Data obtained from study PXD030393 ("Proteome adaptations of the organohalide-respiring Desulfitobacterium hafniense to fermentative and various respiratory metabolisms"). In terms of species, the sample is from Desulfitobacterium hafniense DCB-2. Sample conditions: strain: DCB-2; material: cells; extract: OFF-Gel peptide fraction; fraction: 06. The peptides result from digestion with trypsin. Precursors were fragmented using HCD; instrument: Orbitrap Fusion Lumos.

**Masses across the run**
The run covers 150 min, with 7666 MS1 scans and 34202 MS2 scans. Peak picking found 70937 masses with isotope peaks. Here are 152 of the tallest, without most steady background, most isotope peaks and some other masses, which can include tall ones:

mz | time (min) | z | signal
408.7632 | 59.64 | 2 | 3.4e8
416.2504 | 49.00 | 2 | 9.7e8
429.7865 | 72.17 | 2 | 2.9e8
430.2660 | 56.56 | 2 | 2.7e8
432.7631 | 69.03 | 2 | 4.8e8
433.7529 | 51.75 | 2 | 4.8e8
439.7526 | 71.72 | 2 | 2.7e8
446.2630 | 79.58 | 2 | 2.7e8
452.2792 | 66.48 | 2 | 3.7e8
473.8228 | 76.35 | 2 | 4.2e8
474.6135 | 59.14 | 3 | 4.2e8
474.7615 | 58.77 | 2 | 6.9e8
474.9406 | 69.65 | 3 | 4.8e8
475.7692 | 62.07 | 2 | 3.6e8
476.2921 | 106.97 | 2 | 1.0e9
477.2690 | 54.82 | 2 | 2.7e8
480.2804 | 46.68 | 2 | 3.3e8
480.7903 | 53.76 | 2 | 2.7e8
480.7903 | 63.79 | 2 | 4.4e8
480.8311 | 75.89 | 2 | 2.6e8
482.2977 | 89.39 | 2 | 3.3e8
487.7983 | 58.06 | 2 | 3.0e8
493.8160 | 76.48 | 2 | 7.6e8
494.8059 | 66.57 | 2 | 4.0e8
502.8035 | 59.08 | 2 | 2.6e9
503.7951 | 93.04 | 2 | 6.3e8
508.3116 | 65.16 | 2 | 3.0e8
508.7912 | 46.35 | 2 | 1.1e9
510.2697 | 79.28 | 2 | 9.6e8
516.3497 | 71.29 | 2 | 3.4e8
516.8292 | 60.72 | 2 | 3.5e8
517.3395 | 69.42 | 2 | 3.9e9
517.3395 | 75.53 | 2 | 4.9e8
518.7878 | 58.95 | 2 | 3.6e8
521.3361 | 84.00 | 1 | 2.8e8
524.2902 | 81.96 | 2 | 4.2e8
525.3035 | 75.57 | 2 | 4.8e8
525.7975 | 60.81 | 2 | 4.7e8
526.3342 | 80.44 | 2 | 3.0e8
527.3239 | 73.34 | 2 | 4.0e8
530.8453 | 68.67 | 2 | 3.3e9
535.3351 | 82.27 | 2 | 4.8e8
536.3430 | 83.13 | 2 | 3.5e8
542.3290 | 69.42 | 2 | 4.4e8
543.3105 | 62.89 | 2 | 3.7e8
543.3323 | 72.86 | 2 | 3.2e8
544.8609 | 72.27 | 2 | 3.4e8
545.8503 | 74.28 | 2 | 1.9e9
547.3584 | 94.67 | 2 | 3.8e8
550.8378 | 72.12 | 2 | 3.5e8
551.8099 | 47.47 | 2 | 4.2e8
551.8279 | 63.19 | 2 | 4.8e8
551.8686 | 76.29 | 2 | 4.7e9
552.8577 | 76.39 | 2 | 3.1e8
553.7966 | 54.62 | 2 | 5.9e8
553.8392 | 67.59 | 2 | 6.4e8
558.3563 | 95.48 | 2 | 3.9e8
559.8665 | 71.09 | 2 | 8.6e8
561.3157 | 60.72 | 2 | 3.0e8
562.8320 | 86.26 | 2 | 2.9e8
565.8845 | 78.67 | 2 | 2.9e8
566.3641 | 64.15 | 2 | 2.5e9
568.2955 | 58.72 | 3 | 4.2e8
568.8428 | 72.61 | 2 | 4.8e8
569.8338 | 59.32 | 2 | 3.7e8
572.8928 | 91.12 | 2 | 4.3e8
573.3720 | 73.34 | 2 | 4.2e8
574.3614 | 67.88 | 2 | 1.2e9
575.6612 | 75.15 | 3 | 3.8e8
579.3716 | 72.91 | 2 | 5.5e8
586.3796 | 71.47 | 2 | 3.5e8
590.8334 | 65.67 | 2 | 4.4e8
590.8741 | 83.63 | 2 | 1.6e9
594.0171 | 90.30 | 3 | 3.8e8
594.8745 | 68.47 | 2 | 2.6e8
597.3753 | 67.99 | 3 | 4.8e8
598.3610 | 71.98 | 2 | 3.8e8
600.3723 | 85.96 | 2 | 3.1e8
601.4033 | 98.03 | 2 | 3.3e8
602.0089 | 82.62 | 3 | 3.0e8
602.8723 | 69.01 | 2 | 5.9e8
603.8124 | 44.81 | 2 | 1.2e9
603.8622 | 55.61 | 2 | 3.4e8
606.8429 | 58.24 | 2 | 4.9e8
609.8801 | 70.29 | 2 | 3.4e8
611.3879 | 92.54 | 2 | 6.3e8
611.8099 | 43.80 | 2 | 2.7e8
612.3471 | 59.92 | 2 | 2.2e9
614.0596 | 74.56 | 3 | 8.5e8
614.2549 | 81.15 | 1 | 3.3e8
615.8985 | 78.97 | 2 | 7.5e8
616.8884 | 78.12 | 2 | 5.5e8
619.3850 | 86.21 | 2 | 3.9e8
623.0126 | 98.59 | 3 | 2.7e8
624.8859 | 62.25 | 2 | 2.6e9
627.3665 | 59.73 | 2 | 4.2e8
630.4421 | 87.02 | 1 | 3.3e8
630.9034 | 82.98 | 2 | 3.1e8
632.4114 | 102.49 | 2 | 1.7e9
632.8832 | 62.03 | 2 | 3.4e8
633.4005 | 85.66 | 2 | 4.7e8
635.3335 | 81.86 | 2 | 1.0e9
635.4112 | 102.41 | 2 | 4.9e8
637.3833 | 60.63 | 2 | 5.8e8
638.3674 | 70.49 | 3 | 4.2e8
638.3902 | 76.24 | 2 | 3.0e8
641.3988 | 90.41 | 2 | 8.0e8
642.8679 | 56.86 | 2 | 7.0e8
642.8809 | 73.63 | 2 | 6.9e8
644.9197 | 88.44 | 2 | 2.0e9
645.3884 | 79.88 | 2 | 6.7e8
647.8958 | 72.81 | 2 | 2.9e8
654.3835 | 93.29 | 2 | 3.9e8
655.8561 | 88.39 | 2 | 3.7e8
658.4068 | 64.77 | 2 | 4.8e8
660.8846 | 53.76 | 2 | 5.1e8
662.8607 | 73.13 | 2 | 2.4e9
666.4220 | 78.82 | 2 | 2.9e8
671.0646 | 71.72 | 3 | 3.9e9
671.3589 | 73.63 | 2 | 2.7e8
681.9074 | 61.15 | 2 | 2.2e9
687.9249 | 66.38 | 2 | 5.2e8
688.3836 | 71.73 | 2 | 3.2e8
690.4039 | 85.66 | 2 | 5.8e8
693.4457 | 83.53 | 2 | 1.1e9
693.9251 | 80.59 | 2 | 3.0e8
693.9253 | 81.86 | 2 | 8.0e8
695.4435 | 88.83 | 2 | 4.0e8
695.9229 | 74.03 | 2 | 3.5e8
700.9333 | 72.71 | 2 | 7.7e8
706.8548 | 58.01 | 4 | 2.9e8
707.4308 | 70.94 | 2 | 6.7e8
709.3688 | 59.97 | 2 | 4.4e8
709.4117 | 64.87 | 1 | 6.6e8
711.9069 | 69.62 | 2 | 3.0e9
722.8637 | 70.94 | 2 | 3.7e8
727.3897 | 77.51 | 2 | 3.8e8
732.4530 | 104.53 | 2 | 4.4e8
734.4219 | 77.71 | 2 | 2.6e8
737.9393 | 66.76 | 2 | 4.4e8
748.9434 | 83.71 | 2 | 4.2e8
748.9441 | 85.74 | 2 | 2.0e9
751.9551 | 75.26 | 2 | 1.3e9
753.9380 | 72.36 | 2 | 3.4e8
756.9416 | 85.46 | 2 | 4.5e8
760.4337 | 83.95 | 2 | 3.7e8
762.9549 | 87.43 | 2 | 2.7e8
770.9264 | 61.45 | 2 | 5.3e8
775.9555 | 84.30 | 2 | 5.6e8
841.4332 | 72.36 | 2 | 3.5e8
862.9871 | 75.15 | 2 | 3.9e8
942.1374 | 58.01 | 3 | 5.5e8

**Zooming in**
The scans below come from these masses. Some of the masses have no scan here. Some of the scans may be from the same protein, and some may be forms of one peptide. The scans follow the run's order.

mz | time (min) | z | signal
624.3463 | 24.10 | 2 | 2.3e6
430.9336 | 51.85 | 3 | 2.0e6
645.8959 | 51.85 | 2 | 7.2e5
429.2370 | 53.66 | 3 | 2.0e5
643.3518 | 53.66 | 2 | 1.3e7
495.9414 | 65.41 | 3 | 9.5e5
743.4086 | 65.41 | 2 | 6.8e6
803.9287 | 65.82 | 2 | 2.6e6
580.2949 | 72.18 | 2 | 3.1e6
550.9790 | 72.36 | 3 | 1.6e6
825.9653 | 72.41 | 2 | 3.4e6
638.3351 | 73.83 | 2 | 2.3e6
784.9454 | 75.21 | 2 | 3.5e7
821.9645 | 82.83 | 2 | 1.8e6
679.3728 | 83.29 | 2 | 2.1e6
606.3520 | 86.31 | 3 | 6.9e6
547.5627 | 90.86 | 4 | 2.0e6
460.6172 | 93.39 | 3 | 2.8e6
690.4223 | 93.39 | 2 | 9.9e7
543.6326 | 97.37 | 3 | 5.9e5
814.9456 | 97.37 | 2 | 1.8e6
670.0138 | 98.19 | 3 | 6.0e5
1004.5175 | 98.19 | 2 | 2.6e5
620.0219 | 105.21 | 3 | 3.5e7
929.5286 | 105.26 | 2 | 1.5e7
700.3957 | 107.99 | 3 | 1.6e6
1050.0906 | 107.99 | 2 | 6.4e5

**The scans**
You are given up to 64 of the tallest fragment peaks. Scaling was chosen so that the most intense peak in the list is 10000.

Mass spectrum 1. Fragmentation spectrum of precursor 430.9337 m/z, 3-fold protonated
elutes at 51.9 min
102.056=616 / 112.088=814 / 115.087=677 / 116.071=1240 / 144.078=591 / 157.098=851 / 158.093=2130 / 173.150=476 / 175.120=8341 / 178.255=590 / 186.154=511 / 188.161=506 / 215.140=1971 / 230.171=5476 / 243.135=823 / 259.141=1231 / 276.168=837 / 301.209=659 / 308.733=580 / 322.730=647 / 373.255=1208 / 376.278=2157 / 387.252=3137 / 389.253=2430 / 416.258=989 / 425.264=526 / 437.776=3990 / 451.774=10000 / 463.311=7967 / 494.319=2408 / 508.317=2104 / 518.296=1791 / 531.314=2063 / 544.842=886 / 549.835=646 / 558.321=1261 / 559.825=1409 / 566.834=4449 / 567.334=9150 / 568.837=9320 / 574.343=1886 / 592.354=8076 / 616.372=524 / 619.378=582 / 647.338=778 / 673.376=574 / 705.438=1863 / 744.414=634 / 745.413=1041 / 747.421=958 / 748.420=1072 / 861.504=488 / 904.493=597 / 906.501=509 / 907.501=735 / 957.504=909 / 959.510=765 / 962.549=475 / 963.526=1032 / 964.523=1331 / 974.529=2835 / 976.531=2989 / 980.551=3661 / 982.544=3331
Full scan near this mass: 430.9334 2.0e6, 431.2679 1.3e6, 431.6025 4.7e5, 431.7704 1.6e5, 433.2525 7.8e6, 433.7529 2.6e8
Interpreted peaks: 175.120 = y1 +R; 276.168 = y2 +T; 389.253 = y3 +L; 518.296 = y4 +E; 647.338 = y5 +E; 322.730 = b2(2+) +(+229.16)-GK(+229.16); 387.252 = b3(2+) +E; 451.774 = b4(2+) +E; 508.317 = b5(2+) +L; 158.093 = y1-NH3; 259.141 = y2-NH3; 549.835 = b6-H2O(2+); 102.056 = immonium E; 112.088 = immonium R-NH3; 230.171 = intact tag
Likeliest peptide: (+229.16)-GK(+229.16)EELTR
P(correct): 99%
Next best: nothing close
From: Flagellar protein FlaG protein (Dhaf_4190, B8FTV5)

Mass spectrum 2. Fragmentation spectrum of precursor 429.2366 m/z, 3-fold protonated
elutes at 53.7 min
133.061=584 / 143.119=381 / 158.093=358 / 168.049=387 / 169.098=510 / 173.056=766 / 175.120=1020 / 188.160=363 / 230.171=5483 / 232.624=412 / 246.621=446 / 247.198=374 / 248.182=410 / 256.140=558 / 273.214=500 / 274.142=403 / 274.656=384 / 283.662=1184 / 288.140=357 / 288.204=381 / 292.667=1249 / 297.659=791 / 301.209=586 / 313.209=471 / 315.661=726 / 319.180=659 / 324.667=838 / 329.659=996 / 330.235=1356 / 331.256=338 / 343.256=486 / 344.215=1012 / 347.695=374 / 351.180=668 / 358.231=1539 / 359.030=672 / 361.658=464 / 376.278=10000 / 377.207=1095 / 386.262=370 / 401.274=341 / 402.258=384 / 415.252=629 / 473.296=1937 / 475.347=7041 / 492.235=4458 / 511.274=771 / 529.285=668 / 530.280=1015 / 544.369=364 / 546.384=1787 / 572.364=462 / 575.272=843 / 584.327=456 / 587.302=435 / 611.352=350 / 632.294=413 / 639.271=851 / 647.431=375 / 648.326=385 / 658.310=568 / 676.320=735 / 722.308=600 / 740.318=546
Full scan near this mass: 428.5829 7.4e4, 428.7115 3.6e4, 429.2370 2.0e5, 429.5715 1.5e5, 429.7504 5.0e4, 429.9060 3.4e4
Interpreted peaks: 376.278 = y1 +K(+229.16); 475.347 = y2 +V; 546.384 = y3 +A; 647.431 = y4 +T; 377.207 = b1 +(+229.16)-M(+15.99); 492.235 = b2 +D; 639.271 = b3 +M(+15.99); 740.318 = b4 +T; 575.272 = b3-CH4SO; 676.320 = b4-CH4SO; 722.308 = b4-H2O; 230.171 = intact tag
Likeliest peptide: (+229.16)-M(+15.99)DM(+15.99)TAVK(+229.16)
P(correct): 99%
Next best: nothing close
From: Flagellar protein FlaG protein (Dhaf_4190, B8FTV5)

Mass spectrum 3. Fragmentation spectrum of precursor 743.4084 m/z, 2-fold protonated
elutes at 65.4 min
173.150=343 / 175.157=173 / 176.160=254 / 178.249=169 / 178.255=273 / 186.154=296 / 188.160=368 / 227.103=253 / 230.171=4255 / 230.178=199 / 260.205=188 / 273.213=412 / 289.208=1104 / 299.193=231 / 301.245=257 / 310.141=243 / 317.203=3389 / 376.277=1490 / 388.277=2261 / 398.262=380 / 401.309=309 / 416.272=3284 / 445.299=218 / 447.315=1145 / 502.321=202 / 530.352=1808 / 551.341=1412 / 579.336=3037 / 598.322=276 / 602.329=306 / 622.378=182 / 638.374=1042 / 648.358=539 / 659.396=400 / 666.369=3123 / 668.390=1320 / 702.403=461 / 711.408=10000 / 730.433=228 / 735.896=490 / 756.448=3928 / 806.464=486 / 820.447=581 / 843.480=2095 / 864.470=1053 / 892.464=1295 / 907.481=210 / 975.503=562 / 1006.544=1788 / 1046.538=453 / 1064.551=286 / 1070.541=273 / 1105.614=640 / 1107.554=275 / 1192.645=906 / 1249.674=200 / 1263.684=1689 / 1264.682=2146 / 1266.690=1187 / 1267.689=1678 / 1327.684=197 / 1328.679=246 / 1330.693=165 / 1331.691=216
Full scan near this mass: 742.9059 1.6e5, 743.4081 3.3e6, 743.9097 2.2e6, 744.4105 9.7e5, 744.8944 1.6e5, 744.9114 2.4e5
Interpreted peaks: 376.277 = y1 +K(+229.16); 447.315 = y2 +A; 820.447 = y5 +PEM(+15.99); 907.481 = y6 +S; 1070.541 = y7 +Y; 317.203 = b1 +(+229.16)-S; 416.272 = b2 +V; 579.336 = b3 +Y; 666.369 = b4 +S; 892.464 = b6 +PE; 530.352 = y3-CH4SO; 659.396 = y4-CH4SO; 756.448 = y5-CH4SO; 843.480 = y6-CH4SO; 1006.544 = y7-CH4SO; 1105.614 = y8-CH4SO; 398.262 = b2-H2O; 648.358 = b4-H2O; 975.503 = b7-CH4SO; 1046.538 = b8-CH4SO; 289.208 = a1; 388.277 = a2; 551.341 = a3; 638.374 = a4; 864.470 = a6; 711.408 = precursor-CH4SO(2+); 230.171 = intact tag
Likeliest peptide: (+229.16)-SVYSPEM(+15.99)AK(+229.16)
P(correct): 99%
Next best: nothing close
From: pyridoxal kinase (Dhaf_2653, B8FW67)

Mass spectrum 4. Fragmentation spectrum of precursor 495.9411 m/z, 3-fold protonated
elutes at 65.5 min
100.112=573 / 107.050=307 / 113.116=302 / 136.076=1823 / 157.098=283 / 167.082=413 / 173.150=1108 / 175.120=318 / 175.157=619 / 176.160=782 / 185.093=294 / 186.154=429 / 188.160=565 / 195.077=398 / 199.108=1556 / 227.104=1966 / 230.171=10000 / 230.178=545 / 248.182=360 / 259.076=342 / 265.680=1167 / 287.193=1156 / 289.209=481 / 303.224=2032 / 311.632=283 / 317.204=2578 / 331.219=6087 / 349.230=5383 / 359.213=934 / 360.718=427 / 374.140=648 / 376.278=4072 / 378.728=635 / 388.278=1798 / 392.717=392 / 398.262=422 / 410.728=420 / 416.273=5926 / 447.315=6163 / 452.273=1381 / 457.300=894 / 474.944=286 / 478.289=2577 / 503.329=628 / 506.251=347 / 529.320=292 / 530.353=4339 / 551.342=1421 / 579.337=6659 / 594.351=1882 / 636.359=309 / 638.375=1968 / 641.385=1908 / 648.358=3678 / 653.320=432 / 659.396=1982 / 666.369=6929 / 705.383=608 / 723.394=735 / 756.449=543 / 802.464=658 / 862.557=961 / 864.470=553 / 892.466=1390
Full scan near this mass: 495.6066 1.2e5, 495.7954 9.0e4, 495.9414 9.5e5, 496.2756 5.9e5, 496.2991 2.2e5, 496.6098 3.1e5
Same neutral mass as scan 3, at another charge and at about the same time. The peaks in common include scan 3's b1, b2, b3, b4, b6, y1 and y2.
Interpreted peaks: 376.278 = y1 +K(+229.16); 447.315 = y2 +A; 594.351 = y3 +M(+15.99); 723.394 = y4 +E; 410.728 = y5(2+) +P; 317.204 = b1 +(+229.16)-S; 416.273 = b2 +V; 579.337 = b3 +Y; 666.369 = b4 +S; 892.466 = b6 +PE; 530.353 = y3-CH4SO; 659.396 = y4-CH4SO; 705.383 = y4-H2O; 756.449 = y5-CH4SO; 378.728 = y5-CH4SO(2+); 398.262 = b2-H2O; 648.358 = b4-H2O; 289.209 = a1; 388.278 = a2; 551.342 = a3; 638.375 = a4; 864.470 = a6; 157.098 = SP-CO internal; 167.082 = SP-H2O internal; 185.093 = SP internal; 199.108 = PE-CO internal; 227.104 = PE internal; 374.140 = PEM(+15.99) internal; 136.076 = immonium Y; 230.171 = intact tag
Likeliest peptide: (+229.16)-SVYSPEM(+15.99)AK(+229.16)
P(correct): 99%
Next best: nothing close
From: pyridoxal kinase (Dhaf_2653, B8FW67)

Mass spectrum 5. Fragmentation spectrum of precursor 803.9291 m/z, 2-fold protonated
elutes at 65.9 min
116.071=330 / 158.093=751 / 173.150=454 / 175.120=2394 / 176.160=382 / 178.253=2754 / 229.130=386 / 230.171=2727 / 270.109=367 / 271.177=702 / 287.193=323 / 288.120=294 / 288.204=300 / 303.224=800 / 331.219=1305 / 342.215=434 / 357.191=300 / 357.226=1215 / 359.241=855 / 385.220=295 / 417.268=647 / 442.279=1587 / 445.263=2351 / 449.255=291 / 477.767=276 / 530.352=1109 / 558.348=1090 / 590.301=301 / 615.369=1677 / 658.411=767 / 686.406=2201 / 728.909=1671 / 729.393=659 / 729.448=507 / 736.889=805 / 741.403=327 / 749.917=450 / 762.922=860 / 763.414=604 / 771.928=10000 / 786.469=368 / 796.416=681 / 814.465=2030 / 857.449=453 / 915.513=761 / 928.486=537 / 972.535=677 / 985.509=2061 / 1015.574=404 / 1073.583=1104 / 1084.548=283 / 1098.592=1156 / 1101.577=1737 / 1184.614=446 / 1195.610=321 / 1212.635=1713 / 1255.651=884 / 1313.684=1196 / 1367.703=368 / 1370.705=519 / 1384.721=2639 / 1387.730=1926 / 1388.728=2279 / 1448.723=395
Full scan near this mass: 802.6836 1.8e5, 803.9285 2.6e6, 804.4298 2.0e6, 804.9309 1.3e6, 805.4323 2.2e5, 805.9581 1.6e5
Interpreted peaks: 175.120 = y1 +R; 288.204 = y2 +L; 359.241 = y3 +A; 331.219 = b1 +(+229.16)-T; 445.263 = b2 +N; 558.348 = b3 +L; 615.369 = b4 +G; 686.406 = b5 +A; 814.465 = b6 +Q; 915.513 = b7 +T; 972.535 = b8 +G; 1101.577 = b9 +E; 158.093 = y1-NH3; 271.177 = y2-NH3; 342.215 = y3-NH3; 442.279 = y4-CH4SO; 729.393 = y7-CH4SO; 857.449 = y8-CH4SO; 928.486 = y9-CH4SO; 985.509 = y10-CH4SO; 1098.592 = y11-CH4SO; 1212.635 = y12-CH4SO; 1084.548 = b9-NH3; 1184.614 = b10-CH4SO; 1255.651 = b11-CH4SO; 303.224 = a1; 417.268 = a2; 530.352 = a3; 658.411 = a5; 786.469 = a6; 1073.583 = a9; 771.928 = precursor-CH4SO(2+); 270.109 = TGE-H2O internal; 288.120 = TGE internal; 230.171 = intact tag
Likeliest peptide: (+229.16)-TNLGAQTGEM(+15.99)ALR
P(correct): 99%
Next best: nothing close
From: ABC transporter substrate-binding protein (Dhaf_2828, B8FXD3)

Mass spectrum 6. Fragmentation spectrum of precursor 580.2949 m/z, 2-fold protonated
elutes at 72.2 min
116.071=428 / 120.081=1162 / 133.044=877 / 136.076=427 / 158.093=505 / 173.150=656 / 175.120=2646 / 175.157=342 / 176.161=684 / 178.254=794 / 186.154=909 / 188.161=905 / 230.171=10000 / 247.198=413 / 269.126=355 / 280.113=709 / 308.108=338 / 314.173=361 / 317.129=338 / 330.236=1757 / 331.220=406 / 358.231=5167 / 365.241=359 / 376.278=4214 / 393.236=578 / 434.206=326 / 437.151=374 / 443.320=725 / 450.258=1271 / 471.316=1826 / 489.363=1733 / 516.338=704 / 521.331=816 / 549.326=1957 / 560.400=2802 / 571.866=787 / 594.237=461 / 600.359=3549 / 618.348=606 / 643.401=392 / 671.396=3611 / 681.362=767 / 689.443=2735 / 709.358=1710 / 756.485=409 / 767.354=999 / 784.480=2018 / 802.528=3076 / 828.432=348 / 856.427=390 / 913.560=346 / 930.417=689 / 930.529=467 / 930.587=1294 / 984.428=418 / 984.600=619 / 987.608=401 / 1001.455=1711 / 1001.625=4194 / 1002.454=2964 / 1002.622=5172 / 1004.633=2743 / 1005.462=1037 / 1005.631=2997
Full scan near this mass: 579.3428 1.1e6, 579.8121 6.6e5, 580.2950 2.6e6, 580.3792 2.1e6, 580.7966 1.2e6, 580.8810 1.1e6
Interpreted peaks: 175.120 = y1 +R; 767.354 = y6; 393.236 = b1 +(+229.16)-Y; 450.258 = b2 +G; 549.326 = b3 +V; 709.358 = b4 +C(+57.02); 856.427 = b5 +F; 158.093 = y1-NH3; 434.206 = y3-NH3; 594.237 = y4-NH3; 365.241 = a1; 521.331 = a3; 681.362 = a4; 828.432 = a5; 120.081 = immonium F; 133.044 = immonium C(cam); 136.076 = immonium Y; 230.171 = intact tag
Likeliest peptide: (+229.16)-YGVC(+57.02)FER
P(correct): 90%
Next best: nothing close
From: pyridoxal kinase (Dhaf_2653, B8FW67)

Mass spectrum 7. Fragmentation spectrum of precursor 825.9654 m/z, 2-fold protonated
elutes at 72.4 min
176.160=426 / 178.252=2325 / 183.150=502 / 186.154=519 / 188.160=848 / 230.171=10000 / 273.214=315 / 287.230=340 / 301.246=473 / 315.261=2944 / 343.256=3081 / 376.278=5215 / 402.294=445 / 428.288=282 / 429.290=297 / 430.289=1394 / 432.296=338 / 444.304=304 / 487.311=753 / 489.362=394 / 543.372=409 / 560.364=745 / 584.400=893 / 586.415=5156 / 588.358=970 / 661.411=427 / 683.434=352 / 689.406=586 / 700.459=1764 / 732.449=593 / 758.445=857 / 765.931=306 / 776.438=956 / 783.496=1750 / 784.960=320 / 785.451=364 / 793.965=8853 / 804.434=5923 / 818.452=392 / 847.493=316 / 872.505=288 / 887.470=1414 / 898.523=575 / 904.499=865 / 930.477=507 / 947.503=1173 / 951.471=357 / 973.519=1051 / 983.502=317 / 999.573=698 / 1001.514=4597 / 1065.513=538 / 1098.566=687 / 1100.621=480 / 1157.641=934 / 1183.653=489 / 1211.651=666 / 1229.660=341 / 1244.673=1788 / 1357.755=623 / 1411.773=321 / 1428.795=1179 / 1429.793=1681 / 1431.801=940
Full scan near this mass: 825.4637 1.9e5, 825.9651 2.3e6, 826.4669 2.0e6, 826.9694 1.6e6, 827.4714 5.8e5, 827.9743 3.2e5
Interpreted peaks: 376.278 = y1 +K(+229.16); 489.362 = y2 +I; 586.415 = y3 +P; 700.459 = y4 +N; 847.493 = y5 +M(+15.99); 343.256 = b1 +(+229.16)-I; 430.289 = b2 +S; 487.311 = b3 +G; 588.358 = b4 +T; 689.406 = b5 +T; 804.434 = b6 +D; 951.471 = b7 +M(+15.99); 1065.513 = b8 +N; 683.434 = y4-NH3; 783.496 = y5-CH4SO; 898.523 = y6-CH4SO; 999.573 = y7-CH4SO; 1100.621 = y8-CH4SO; 1157.641 = y9-CH4SO; 1244.673 = y10-CH4SO; 887.470 = b7-CH4SO; 1001.514 = b8-CH4SO; 1098.566 = b9-CH4SO; 1211.651 = b10-CH4SO; 315.261 = a1; 402.294 = a2; 560.364 = a4; 661.411 = a5; 776.438 = a6; 793.965 = precursor-CH4SO(2+); 230.171 = intact tag
Likeliest peptide: (+229.16)-ISGTTDM(+15.99)NPIK(+229.16)
P(correct): 99%
Next best: nothing close
From: ABC transporter substrate-binding protein (Dhaf_2828, B8FXD3)

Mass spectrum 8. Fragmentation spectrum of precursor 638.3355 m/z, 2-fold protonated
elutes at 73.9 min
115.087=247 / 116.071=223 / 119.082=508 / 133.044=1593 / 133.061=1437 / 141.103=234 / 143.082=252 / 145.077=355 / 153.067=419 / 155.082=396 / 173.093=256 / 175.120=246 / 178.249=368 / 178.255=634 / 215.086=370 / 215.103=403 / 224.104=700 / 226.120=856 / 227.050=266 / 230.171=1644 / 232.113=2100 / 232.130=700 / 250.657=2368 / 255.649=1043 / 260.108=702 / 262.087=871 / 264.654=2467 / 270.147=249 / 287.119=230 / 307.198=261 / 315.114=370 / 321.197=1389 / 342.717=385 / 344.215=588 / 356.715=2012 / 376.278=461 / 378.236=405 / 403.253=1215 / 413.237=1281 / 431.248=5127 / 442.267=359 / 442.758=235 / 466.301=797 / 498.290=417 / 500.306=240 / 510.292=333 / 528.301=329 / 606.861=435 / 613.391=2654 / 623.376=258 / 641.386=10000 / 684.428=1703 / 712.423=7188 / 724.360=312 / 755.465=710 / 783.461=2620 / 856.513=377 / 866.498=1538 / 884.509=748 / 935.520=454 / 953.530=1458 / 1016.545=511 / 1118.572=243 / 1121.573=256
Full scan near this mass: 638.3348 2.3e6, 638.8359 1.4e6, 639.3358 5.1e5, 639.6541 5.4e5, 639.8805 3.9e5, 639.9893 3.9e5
Interpreted peaks: 133.061 = y1 +N; 232.130 = y2 +V; 344.215 = b2 +(+229.16)-GG; 431.248 = b3 +S; 528.301 = b4 +P; 641.386 = b5 +L; 712.423 = b6 +A; 783.461 = b7 +A; 884.509 = b8 +T; 215.103 = y2-NH3; 413.237 = b3-H2O; 510.292 = b4-H2O; 623.376 = b5-H2O; 866.498 = b8-H2O; 403.253 = a3; 500.306 = a4; 613.391 = a5; 684.428 = a6; 755.465 = a7; 856.513 = a8; 115.087 = AA-CO internal; 143.082 = AA internal; 155.082 = AT-H2O internal; 173.093 = AT internal; 232.113 = C(+57.02)V-CO internal; 260.108 = C(+57.02)V internal; 262.087 = TC(+57.02) internal; 133.044 = immonium C(cam); 230.171 = intact tag
Likeliest peptide: (+229.16)-GGSPLAATC(+57.02)VN
P(correct): 99%
Next best: nothing close
From: Precorrin-8X methylmutase CbiC/CobH (Dhaf_1303, B8G241)

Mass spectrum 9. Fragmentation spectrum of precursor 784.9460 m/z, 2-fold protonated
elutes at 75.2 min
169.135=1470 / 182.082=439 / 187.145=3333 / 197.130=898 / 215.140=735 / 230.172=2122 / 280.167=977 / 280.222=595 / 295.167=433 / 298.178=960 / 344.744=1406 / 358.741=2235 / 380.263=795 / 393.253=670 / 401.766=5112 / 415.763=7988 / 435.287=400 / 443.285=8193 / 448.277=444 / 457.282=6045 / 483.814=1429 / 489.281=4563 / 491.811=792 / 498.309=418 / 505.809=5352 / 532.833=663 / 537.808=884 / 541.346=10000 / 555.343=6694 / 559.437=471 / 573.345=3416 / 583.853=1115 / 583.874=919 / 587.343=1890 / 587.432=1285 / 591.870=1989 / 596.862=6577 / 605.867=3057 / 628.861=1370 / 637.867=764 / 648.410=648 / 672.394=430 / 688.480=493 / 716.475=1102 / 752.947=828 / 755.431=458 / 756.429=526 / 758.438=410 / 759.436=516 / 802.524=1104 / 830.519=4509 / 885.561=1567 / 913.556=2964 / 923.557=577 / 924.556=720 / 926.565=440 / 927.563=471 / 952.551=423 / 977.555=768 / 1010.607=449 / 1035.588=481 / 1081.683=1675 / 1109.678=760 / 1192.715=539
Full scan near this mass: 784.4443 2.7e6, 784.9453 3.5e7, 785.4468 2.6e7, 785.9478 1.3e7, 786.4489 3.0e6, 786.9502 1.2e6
Interpreted peaks: 182.082 = y1 +Y; 295.167 = y2 +I; 587.432 = b1 +(+229.16)-K(+229.16); 716.475 = b2 +E; 830.519 = b3 +N; 977.555 = b4 +M(+15.99); 489.281 = b4(2+); 537.808 = b5(2+) +P; 587.343 = b6(2+) +V; 637.867 = b7(2+) +T; 913.556 = b4-CH4SO; 1010.607 = b5-CH4SO; 1109.678 = b6-CH4SO; 628.861 = b7-H2O(2+); 559.437 = a1; 688.480 = a2; 802.524 = a3; 752.947 = precursor-CH4SO(2+); 230.172 = intact tag
Likeliest peptide: (+229.16)-K(+229.16)ENM(+15.99)PVTIY
P(correct): 99%
Next best: nothing close
From: RNA-binding protein Hfq (hfq, B8FWE3)

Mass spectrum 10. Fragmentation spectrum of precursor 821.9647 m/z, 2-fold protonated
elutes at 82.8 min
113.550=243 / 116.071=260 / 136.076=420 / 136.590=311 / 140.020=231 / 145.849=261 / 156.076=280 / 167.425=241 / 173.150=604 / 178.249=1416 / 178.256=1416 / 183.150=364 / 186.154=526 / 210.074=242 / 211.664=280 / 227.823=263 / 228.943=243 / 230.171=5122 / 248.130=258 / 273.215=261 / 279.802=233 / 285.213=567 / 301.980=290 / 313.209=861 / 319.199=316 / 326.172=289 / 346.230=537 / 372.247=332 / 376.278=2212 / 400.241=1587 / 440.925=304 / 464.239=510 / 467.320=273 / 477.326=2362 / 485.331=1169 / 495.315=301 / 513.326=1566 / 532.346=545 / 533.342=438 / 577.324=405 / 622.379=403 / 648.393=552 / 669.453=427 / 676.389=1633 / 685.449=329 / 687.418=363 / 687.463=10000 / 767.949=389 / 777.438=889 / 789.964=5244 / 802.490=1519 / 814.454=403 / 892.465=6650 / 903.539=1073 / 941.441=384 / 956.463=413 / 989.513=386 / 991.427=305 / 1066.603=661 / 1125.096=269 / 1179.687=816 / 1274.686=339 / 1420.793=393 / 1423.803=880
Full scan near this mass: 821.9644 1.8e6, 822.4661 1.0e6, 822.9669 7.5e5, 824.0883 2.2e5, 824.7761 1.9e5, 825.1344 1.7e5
Interpreted peaks: 376.278 = y1 +K(+229.16); 477.326 = y2 +T; 687.463 = y4 +PI; 802.490 = y5 +D; 903.539 = y6 +T; 1066.603 = y7 +Y; 1179.687 = y8 +L; 464.239 = b2 +(+229.16)-M(+15.99)S; 577.324 = b3 +L; 956.463 = b6 +YTD; 669.453 = y4-H2O; 400.241 = b2-CH4SO; 513.326 = b3-CH4SO; 676.389 = b4-CH4SO; 777.438 = b5-CH4SO; 892.465 = b6-CH4SO; 989.513 = b7-CH4SO; 789.964 = precursor-CH4SO(2+); 326.172 = DPI internal; 136.076 = immonium Y; 230.171 = intact tag
Likeliest peptide: (+229.16)-M(+15.99)SLYTDPITK(+229.16)
P(correct): 99%
Next best: nothing close
From: Choline/carnitine/betaine transporter (Dhaf_4909, B8G0G7)

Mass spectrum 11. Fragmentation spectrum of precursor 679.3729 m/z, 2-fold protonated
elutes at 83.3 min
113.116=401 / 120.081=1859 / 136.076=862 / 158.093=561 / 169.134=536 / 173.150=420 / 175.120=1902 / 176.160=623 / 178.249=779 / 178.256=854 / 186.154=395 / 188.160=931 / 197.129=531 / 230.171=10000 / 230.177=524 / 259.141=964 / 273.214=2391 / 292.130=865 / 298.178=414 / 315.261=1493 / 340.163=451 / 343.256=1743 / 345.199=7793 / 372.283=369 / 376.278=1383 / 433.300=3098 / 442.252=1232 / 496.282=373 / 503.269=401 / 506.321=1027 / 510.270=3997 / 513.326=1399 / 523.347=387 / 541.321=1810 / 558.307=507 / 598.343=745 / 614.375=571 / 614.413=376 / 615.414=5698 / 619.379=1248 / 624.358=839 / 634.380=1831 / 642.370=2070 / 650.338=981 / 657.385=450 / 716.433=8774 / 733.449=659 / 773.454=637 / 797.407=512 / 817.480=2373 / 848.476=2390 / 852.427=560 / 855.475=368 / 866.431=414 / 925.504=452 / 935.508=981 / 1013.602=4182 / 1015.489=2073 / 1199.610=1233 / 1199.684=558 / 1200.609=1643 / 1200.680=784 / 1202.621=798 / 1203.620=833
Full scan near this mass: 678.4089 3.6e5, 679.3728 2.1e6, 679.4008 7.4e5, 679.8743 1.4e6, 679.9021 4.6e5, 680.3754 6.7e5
Interpreted peaks: 175.120 = y1 +R; 510.270 = y4 +SFT; 852.427 = y7 +QVD; 1015.489 = y8 +Y; 343.256 = b1 +(+229.16)-I; 506.321 = b2 +Y; 634.380 = b3 +Q; 733.449 = b4 +V; 848.476 = b5 +D; 935.508 = b6 +S; 158.093 = y1-NH3; 259.141 = y2-NH3; 315.261 = a1; 120.081 = immonium F; 136.076 = immonium Y; 230.171 = intact tag
Likeliest peptide: (+229.16)-IYQVDSFTR
P(correct): 99%
Next best: nothing close
From: Phenazine biosynthesis protein PhzF family (Dhaf_2532, B8FUE5)

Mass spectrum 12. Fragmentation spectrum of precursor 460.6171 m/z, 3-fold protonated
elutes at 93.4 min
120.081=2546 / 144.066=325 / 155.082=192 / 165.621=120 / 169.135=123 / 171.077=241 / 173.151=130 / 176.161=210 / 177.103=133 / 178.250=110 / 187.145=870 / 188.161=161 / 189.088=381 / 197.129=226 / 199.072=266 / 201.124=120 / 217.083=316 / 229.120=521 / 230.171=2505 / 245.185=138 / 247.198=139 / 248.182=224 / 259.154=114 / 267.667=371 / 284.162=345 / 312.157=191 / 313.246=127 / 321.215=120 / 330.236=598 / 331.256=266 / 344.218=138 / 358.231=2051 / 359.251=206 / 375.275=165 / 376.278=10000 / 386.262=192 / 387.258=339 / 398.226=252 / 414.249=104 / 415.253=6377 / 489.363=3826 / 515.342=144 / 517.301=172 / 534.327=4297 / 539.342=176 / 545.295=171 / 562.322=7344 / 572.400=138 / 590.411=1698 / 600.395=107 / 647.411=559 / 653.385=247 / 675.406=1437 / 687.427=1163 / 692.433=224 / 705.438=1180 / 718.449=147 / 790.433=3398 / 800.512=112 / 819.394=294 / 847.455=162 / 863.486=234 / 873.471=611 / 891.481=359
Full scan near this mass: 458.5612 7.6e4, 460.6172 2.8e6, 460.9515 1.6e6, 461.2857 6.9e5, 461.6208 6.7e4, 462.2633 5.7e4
Interpreted peaks: 376.278 = y1 +K(+229.16); 489.363 = y2 +L; 245.185 = y2(2+); 590.411 = y3 +T; 705.438 = y4 +D; 358.231 = b1 +(+229.16)-Q; 415.253 = b2 +G; 562.322 = b3 +F; 675.406 = b4 +L; 790.433 = b5 +D; 891.481 = b6 +T; 359.251 = y1-NH3; 572.400 = y3-H2O; 687.427 = y4-H2O; 344.218 = y4-H2O(2+); 800.512 = y5-H2O; 398.226 = b2-NH3; 545.295 = b3-NH3; 873.471 = b6-H2O; 330.236 = a1; 387.258 = a2; 534.327 = a3; 647.411 = a4; 863.486 = a6; 189.088 = DT-CO internal; 199.072 = DT-H2O internal; 201.124 = LD-CO internal; 217.083 = DT internal; 229.120 = LD internal; 120.081 = immonium F; 230.171 = intact tag
Likeliest peptide: (+229.16)-QGFLDTLK(+229.16)
P(correct): 99%
Next best: nothing close
From: ABC transporter substrate-binding protein (Dhaf_2828, B8FXD3)

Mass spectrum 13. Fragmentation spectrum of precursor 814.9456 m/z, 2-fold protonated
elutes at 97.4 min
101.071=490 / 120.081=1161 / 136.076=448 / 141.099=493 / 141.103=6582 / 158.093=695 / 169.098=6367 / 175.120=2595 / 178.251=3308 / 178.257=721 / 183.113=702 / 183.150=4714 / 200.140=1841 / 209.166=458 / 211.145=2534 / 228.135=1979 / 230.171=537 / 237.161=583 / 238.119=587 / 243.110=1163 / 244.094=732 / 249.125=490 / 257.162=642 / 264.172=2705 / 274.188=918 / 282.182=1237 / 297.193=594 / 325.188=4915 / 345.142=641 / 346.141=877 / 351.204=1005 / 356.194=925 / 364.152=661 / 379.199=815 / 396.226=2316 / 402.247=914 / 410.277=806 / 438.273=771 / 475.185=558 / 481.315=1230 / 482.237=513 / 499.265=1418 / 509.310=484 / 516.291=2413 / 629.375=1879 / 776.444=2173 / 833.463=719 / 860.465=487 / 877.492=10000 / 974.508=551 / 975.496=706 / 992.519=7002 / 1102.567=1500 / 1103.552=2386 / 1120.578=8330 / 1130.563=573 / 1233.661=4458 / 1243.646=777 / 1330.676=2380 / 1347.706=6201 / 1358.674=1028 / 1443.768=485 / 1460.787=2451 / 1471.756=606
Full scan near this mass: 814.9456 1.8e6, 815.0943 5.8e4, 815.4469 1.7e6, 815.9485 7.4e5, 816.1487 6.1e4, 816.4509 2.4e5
Interpreted peaks: 175.120 = y1 +R; 274.188 = y2 +V; 402.247 = y3 +Q; 516.291 = y4 +N; 629.375 = y5 +L; 776.444 = y6 +F; 877.492 = y7 +T; 992.519 = y8 +D; 1120.578 = y9 +Q; 1233.661 = y10 +L; 1347.706 = y11 +N; 1460.787 = y12 +I; 169.098 = b2 +AP; 282.182 = b3 +I; 396.226 = b4 +N; 509.310 = b5 +L; 158.093 = y1-NH3; 257.162 = y2-NH3; 499.265 = y4-NH3; 860.465 = y7-NH3; 974.508 = y8-H2O; 975.496 = y8-NH3; 1102.567 = y9-H2O; 1103.552 = y9-NH3; 1330.676 = y11-NH3; 1443.768 = y12-NH3; 264.172 = b3-H2O; 379.199 = b4-NH3; 141.103 = a2; 481.315 = a5; 183.150 = PI-CO internal; 200.140 = IN-CO internal; 211.145 = PI internal; 228.135 = IN internal; 243.110 = NQ internal; 244.094 = QD internal; 249.125 = TF internal; 325.188 = PIN internal; 345.142 = QDT internal; 346.141 = DTF-H2O internal; 356.194 = NLQ internal; 364.152 = DTF internal; 438.273 = PINL internal; 101.071 = immonium Q; 120.081 = immonium F
Likeliest peptide: APINLQDTFLNQVR
P(correct): 99%
Next best: nothing close
From: RNA-binding protein Hfq (hfq, B8FWE3)

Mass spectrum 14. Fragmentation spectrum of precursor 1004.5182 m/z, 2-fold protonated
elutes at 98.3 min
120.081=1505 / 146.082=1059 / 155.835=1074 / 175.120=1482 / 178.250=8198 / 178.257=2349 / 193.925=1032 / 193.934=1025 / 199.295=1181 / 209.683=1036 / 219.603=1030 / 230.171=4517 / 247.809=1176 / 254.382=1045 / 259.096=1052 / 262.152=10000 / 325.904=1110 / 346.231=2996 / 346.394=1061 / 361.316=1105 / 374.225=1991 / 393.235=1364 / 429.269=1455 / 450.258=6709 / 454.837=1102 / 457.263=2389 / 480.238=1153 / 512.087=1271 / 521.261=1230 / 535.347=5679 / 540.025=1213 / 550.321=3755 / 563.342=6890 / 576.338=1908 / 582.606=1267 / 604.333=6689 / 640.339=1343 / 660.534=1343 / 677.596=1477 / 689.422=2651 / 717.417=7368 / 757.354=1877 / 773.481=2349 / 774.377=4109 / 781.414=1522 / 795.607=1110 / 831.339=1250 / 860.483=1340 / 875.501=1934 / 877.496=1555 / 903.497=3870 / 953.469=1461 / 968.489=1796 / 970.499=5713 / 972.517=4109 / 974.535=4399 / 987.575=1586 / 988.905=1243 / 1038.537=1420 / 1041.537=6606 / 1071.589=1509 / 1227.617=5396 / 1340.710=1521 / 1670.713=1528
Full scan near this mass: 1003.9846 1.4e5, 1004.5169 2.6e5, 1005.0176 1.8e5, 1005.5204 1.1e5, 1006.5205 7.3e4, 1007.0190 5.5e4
Interpreted peaks: 175.120 = y1 +R; 262.152 = y2 +S; 774.377 = y7; 970.499 = y9 +PV; 1041.537 = y10 +A; 1227.617 = y11 +W; 1340.710 = y12 +I; 374.225 = b2 +(+229.16)-GS; 521.261 = b3 +M(+15.99); 781.414 = b5 +FI; 1038.537 = b7 +WA; 757.354 = y7-NH3; 953.469 = y9-NH3; 457.263 = b3-CH4SO; 604.333 = b4-CH4SO; 717.417 = b5-CH4SO; 903.497 = b6-CH4SO; 974.535 = b7-CH4SO; 1071.589 = b8-CH4SO; 346.231 = a2; 972.517 = precursor-CH4SO(2+); 120.081 = immonium F; 230.171 = intact tag
Likeliest peptide: (+229.16)-GSM(+15.99)FIWAPVPTAQDSR
P(correct): 99%
Next best: nothing close
From: Aminotransferase class I and II (Dhaf_3098, B8G060)

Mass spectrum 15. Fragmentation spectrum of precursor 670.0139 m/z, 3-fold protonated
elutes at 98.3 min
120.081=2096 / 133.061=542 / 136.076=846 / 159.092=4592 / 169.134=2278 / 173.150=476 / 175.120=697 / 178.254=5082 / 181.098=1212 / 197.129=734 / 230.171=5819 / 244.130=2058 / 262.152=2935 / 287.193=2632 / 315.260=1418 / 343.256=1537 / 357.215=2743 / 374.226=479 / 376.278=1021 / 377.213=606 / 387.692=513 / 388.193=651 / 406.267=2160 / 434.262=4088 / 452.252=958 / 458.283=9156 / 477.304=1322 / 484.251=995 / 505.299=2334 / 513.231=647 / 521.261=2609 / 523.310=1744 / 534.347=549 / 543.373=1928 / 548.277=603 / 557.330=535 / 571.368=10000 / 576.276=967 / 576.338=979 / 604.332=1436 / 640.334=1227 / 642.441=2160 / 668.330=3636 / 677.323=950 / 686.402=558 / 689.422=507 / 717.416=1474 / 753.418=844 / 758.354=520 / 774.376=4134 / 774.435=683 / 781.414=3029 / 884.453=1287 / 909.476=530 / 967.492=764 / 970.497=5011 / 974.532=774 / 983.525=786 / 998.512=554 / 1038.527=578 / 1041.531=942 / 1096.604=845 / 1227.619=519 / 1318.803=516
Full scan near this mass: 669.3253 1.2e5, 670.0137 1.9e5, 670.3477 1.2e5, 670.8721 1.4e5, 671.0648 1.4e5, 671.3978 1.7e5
Same neutral mass as scan 14, in a different charge state and at about the same time. The peaks in common include that scan's b5, b7, y1, y2, y7, y9, y10 and y11.
Interpreted peaks: 175.120 = y1 +R; 262.152 = y2 +S; 576.276 = y5 +AQD; 677.323 = y6 +T; 774.376 = y7 +P; 387.692 = y7(2+); 970.497 = y9 +PV; 1041.531 = y10 +A; 1227.619 = y11 +W; 287.193 = b1 +(+229.16)-G; 374.226 = b2 +S; 521.261 = b3 +M(+15.99); 668.330 = b4 +F; 781.414 = b5 +I; 967.492 = b6 +W; 1038.527 = b7 +A; 604.332 = b4-CH4SO; 717.416 = b5-CH4SO; 974.532 = b7-CH4SO; 640.334 = a4; 753.418 = a5; 513.231 = PTAQD internal; 120.081 = immonium F; 159.092 = immonium W; 230.171 = intact tag
Likeliest peptide: (+229.16)-GSM(+15.99)FIWAPVPTAQDSR
P(correct): 99%
Next best: nothing close
From: Aminotransferase class I and II (Dhaf_3098, B8G060)

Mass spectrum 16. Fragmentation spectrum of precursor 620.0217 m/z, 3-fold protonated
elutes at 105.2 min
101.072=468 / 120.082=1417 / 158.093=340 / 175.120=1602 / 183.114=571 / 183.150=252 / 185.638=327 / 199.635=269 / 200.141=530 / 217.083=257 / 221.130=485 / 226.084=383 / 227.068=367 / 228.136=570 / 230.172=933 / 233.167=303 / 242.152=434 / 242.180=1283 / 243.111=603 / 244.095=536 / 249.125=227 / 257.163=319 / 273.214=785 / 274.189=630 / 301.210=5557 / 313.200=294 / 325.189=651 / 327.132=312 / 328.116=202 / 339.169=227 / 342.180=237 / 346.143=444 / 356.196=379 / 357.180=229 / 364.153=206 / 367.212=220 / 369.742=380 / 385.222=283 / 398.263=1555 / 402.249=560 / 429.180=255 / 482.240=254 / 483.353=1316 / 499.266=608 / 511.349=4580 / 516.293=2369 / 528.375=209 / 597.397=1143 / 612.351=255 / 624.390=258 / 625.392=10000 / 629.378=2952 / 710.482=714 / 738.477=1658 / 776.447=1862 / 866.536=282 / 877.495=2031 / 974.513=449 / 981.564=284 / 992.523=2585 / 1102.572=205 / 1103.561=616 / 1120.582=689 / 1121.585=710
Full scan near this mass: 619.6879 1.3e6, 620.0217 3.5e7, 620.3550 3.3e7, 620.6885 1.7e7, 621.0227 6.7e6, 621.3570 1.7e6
Against scan 13, the neutral mass is about 229.17 Da heavier. Shared peaks include scan 13's y2, y3, y4, y5, y6, y7, y8 and y9. Moved by the same mass: scan 13's b2 to 398.263, b3 to 511.349, b4 to 625.392, b5 to 738.477.
Interpreted peaks: 175.120 = y1 +R; 274.189 = y2 +V; 402.249 = y3 +Q; 516.293 = y4 +N; 629.378 = y5 +L; 776.447 = y6 +F; 877.495 = y7 +T; 992.523 = y8 +D; 1120.582 = y9 +Q; 301.210 = b1 +(+229.16)-A; 398.263 = b2 +P; 511.349 = b3 +I; 625.392 = b4 +N; 738.477 = b5 +L; 866.536 = b6 +Q; 981.564 = b7 +D; 158.093 = y1-NH3; 257.163 = y2-NH3; 385.222 = y3-NH3; 499.266 = y4-NH3; 612.351 = y5-NH3; 974.513 = y8-H2O; 1102.572 = y9-H2O; 1103.561 = y9-NH3; 273.214 = a1; 483.353 = a3; 597.397 = a4; 710.482 = a5; 200.141 = IN-CO internal; 217.083 = DT internal; 221.130 = TF-CO internal; 228.136 = IN internal; 242.152 = LQ internal; 243.111 = NQ internal; 244.095 = QD internal; 249.125 = TF internal; 325.189 = PIN internal; 342.180 = NQV internal; 346.143 = DTF-H2O internal; 356.196 = NLQ internal; 357.180 = LQD internal; 364.153 = DTF internal; 101.072 = immonium Q; 120.082 = immonium F; 230.172 = intact tag; 1121.585 = y9 13C
Likeliest peptide: (+229.16)-APINLQDTFLNQVR
P(correct): 99%
Next best: nothing close
From: RNA-binding protein Hfq (hfq, B8FWE3)

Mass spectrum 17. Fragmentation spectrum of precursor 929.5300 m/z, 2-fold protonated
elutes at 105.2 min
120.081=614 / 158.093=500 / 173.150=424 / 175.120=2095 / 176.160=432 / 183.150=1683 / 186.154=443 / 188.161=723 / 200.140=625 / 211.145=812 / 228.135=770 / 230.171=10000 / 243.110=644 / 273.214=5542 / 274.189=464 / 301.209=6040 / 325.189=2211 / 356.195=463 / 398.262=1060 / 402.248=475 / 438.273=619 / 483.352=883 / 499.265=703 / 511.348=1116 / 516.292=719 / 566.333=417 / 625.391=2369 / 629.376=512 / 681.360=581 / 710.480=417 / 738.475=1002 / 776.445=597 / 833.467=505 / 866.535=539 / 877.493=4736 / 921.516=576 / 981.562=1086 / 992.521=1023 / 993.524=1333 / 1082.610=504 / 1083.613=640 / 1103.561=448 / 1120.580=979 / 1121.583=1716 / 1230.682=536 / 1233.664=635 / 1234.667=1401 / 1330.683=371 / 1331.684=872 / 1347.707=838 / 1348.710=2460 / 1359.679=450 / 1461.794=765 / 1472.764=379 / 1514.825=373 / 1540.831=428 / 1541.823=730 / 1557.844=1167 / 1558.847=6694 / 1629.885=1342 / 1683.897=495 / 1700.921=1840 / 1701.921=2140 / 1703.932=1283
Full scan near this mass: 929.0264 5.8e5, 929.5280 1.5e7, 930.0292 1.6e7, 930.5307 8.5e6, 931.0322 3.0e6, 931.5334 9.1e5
The same neutral mass as scan 16, at another charge and at about the same time. Shared peaks include that scan's y2, y3, y4, y5, y6, y7, y8 and y9.
Interpreted peaks: 175.120 = y1 +R; 274.189 = y2 +V; 402.248 = y3 +Q; 516.292 = y4 +N; 629.376 = y5 +L; 776.445 = y6 +F; 877.493 = y7 +T; 992.521 = y8 +D; 1120.580 = y9 +Q; 1233.664 = y10 +L; 1347.707 = y11 +N; 1557.844 = y13 +PI; 301.209 = b1 +(+229.16)-A; 398.262 = b2 +P; 511.348 = b3 +I; 625.391 = b4 +N; 738.475 = b5 +L; 866.535 = b6 +Q; 981.562 = b7 +D; 1082.610 = b8 +T; 158.093 = y1-NH3; 499.265 = y4-NH3; 1103.561 = y9-NH3; 1330.683 = y11-NH3; 1540.831 = y13-NH3; 273.214 = a1; 483.352 = a3; 710.480 = a5; 183.150 = PI-CO internal; 200.140 = IN-CO internal; 211.145 = PI internal; 228.135 = IN internal; 243.110 = NQ internal; 325.189 = PIN internal; 356.195 = NLQ internal; 438.273 = PINL internal; 566.333 = PINLQ internal; 681.360 = PINLQD internal; 120.081 = immonium F; 230.171 = intact tag; 1083.613 = b8 13C; 1541.823 = y13-NH3 13C
Likeliest peptide: (+229.16)-APINLQDTFLNQVR
P(correct): 99%
Next best: nothing close
From: RNA-binding protein Hfq (hfq, B8FWE3)

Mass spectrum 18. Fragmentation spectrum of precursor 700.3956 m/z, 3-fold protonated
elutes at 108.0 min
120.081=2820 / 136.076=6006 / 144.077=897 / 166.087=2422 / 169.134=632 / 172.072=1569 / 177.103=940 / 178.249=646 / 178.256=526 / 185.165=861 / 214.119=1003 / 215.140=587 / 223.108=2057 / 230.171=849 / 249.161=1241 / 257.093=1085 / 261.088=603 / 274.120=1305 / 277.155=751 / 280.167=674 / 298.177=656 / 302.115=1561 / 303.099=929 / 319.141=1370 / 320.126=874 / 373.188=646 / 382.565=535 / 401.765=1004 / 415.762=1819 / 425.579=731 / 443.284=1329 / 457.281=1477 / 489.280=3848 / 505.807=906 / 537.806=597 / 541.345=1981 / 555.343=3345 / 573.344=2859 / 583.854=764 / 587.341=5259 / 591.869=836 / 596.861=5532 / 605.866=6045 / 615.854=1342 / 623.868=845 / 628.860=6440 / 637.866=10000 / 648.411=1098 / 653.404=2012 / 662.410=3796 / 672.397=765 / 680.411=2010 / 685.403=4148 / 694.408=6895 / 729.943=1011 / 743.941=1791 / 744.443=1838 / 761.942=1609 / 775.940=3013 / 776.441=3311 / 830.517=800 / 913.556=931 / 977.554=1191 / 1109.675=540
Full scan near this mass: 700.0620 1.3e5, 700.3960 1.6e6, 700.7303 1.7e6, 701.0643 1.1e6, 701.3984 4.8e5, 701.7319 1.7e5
Against scan 9, this peptide measures about 530.29 Da heavier. Shared peaks include scan 9's b3, b4, b4(2+), b5(2+), b6(2+) and b7(2+).
Interpreted peaks: 166.087 = y1 +F; 223.108 = y2 +G; 830.517 = b3 +(+229.16)-K(+229.16)EN; 415.762 = b3(2+); 977.554 = b4 +M(+15.99); 489.280 = b4(2+); 537.806 = b5(2+) +P; 587.341 = b6(2+) +V; 637.866 = b7(2+) +T; 694.408 = b8(2+) +I; 775.940 = b9(2+) +Y; 319.141 = y3-H2O; 320.126 = y3-NH3; 913.556 = b4-CH4SO; 1109.675 = b6-CH4SO; 628.860 = b7-H2O(2+); 685.403 = b8-H2O(2+); 144.077 = NG-CO internal; 172.072 = NG internal; 214.119 = VN internal; 215.140 = TI internal; 249.161 = IY-CO internal; 277.155 = IY internal; 280.167 = PVT-H2O internal; 298.177 = PVT internal; 120.081 = immonium F; 136.076 = immonium Y; 230.171 = intact tag; 776.441 = b9(2+) 13C
Likeliest peptide: (+229.16)-K(+229.16)ENM(+15.99)PVTIYLVNGF
P(correct): 99%
Next best: nothing close
From: RNA-binding protein Hfq (hfq, B8FWE3)

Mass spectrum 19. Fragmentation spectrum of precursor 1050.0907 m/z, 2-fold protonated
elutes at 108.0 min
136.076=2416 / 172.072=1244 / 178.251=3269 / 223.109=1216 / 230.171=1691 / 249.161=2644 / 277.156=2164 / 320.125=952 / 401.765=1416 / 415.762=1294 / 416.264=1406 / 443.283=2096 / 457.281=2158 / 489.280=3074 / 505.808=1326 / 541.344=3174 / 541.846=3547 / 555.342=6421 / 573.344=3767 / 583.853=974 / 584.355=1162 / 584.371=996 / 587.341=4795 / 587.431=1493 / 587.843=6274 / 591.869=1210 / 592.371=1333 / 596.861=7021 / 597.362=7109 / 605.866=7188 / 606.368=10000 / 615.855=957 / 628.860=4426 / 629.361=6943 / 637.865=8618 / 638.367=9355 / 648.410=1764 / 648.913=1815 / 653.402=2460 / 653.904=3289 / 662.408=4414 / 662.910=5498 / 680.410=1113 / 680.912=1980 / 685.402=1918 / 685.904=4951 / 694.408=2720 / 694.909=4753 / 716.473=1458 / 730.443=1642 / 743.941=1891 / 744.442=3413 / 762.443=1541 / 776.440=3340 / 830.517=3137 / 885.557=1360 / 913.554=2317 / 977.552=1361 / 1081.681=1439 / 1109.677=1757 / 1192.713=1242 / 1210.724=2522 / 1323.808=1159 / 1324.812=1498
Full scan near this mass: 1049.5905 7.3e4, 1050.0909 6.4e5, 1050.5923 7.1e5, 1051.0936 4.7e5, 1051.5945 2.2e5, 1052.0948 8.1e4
The same neutral mass as scan 18, at another charge and at about the same time. Recurring here: that scan's b3, b4, b7(2+), b8(2+) and y2.
Interpreted peaks: 223.109 = y2 +GF; 587.431 = b1 +(+229.16)-K(+229.16); 716.473 = b2 +E; 830.517 = b3 +N; 977.552 = b4 +M(+15.99); 637.865 = b7(2+) +PVT; 694.408 = b8(2+) +I; 320.125 = y3-NH3; 913.554 = b4-CH4SO; 1109.677 = b6-CH4SO; 1210.724 = b7-CH4SO; 628.860 = b7-H2O(2+); 1323.808 = b8-CH4SO; 685.402 = b8-H2O(2+); 136.076 = immonium Y; 230.171 = intact tag; 638.367 = b7(2+) 13C; 1324.812 = b8-CH4SO 13C
Likeliest peptide: (+229.16)-K(+229.16)ENM(+15.99)PVTIYLVNGF
P(correct): 99%
Next best: nothing close
From: RNA-binding protein Hfq (hfq, B8FWE3)

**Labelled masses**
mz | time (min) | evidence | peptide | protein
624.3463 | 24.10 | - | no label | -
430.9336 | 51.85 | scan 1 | (+229.16)-GK(+229.16)EELTR | Flagellar protein FlaG protein (B8FTV5)
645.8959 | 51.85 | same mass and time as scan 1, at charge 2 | (+229.16)-GK(+229.16)EELTR | Flagellar protein FlaG protein (B8FTV5)
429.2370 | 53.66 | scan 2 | (+229.16)-M(+15.99)DM(+15.99)TAVK(+229.16) | Flagellar protein FlaG protein (B8FTV5)
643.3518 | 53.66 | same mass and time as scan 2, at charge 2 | (+229.16)-M(+15.99)DM(+15.99)TAVK(+229.16) | Flagellar protein FlaG protein (B8FTV5)
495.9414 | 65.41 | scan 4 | (+229.16)-SVYSPEM(+15.99)AK(+229.16) | pyridoxal kinase (B8FW67)
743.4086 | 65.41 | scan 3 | (+229.16)-SVYSPEM(+15.99)AK(+229.16) | pyridoxal kinase (B8FW67)
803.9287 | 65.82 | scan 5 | (+229.16)-TNLGAQTGEM(+15.99)ALR | ABC transporter substrate-binding protein (B8FXD3)
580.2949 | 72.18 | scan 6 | (+229.16)-YGVC(+57.02)FER | pyridoxal kinase (B8FW67)
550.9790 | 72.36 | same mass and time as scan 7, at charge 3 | (+229.16)-ISGTTDM(+15.99)NPIK(+229.16) | ABC transporter substrate-binding protein (B8FXD3)
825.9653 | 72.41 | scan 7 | (+229.16)-ISGTTDM(+15.99)NPIK(+229.16) | ABC transporter substrate-binding protein (B8FXD3)
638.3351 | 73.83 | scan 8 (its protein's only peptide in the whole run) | (+229.16)-GGSPLAATC(+57.02)VN | Precorrin-8X methylmutase CbiC/CobH (B8G241) (rests on one peptide)
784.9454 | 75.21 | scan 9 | (+229.16)-K(+229.16)ENM(+15.99)PVTIY | hfq
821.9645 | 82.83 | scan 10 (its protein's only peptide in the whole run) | (+229.16)-M(+15.99)SLYTDPITK(+229.16) | Choline/carnitine/betaine transporter (B8G0G7) (rests on one peptide)
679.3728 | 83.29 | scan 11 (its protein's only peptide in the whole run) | (+229.16)-IYQVDSFTR | Phenazine biosynthesis protein PhzF family (B8FUE5) (rests on one peptide)
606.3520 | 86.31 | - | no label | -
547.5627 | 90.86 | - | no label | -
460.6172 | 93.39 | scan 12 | (+229.16)-QGFLDTLK(+229.16) | ABC transporter substrate-binding protein (B8FXD3)
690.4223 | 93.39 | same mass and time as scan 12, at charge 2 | (+229.16)-QGFLDTLK(+229.16) | ABC transporter substrate-binding protein (B8FXD3)
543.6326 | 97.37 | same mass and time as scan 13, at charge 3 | APINLQDTFLNQVR | hfq
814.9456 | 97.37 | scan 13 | APINLQDTFLNQVR | hfq
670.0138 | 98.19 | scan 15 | (+229.16)-GSM(+15.99)FIWAPVPTAQDSR | Aminotransferase class I and II (B8G060)
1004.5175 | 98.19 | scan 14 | (+229.16)-GSM(+15.99)FIWAPVPTAQDSR | Aminotransferase class I and II (B8G060)
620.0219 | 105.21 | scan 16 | (+229.16)-APINLQDTFLNQVR | hfq
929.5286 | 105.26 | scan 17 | (+229.16)-APINLQDTFLNQVR | hfq
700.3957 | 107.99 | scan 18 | (+229.16)-K(+229.16)ENM(+15.99)PVTIYLVNGF | hfq
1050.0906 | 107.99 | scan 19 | (+229.16)-K(+229.16)ENM(+15.99)PVTIYLVNGF | hfq

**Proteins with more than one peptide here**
- Scans 1 and 2: 2 peptides of Flagellar protein FlaG protein (Dhaf_4190, B8FTV5). These scans cover residues 1-7 and 56-62 of its 134 residues.
- Scans 3, 4 and 6: 2 peptides of pyridoxal kinase (Dhaf_2653, B8FW67). These scans cover residues 121-129 and 265-271 of its 284 residues.
- Scans 5, 7 and 12: 3 peptides of ABC transporter substrate-binding protein (Dhaf_2828, B8FXD3). These scans cover residues 67-74, 157-167 and 284-296 of its 341 residues.
- Scans 9, 13, 16, 17, 18 and 19: 3 peptides of RNA-binding protein Hfq (hfq, B8FWE3). These scans cover residues 4-31 of its 83 residues.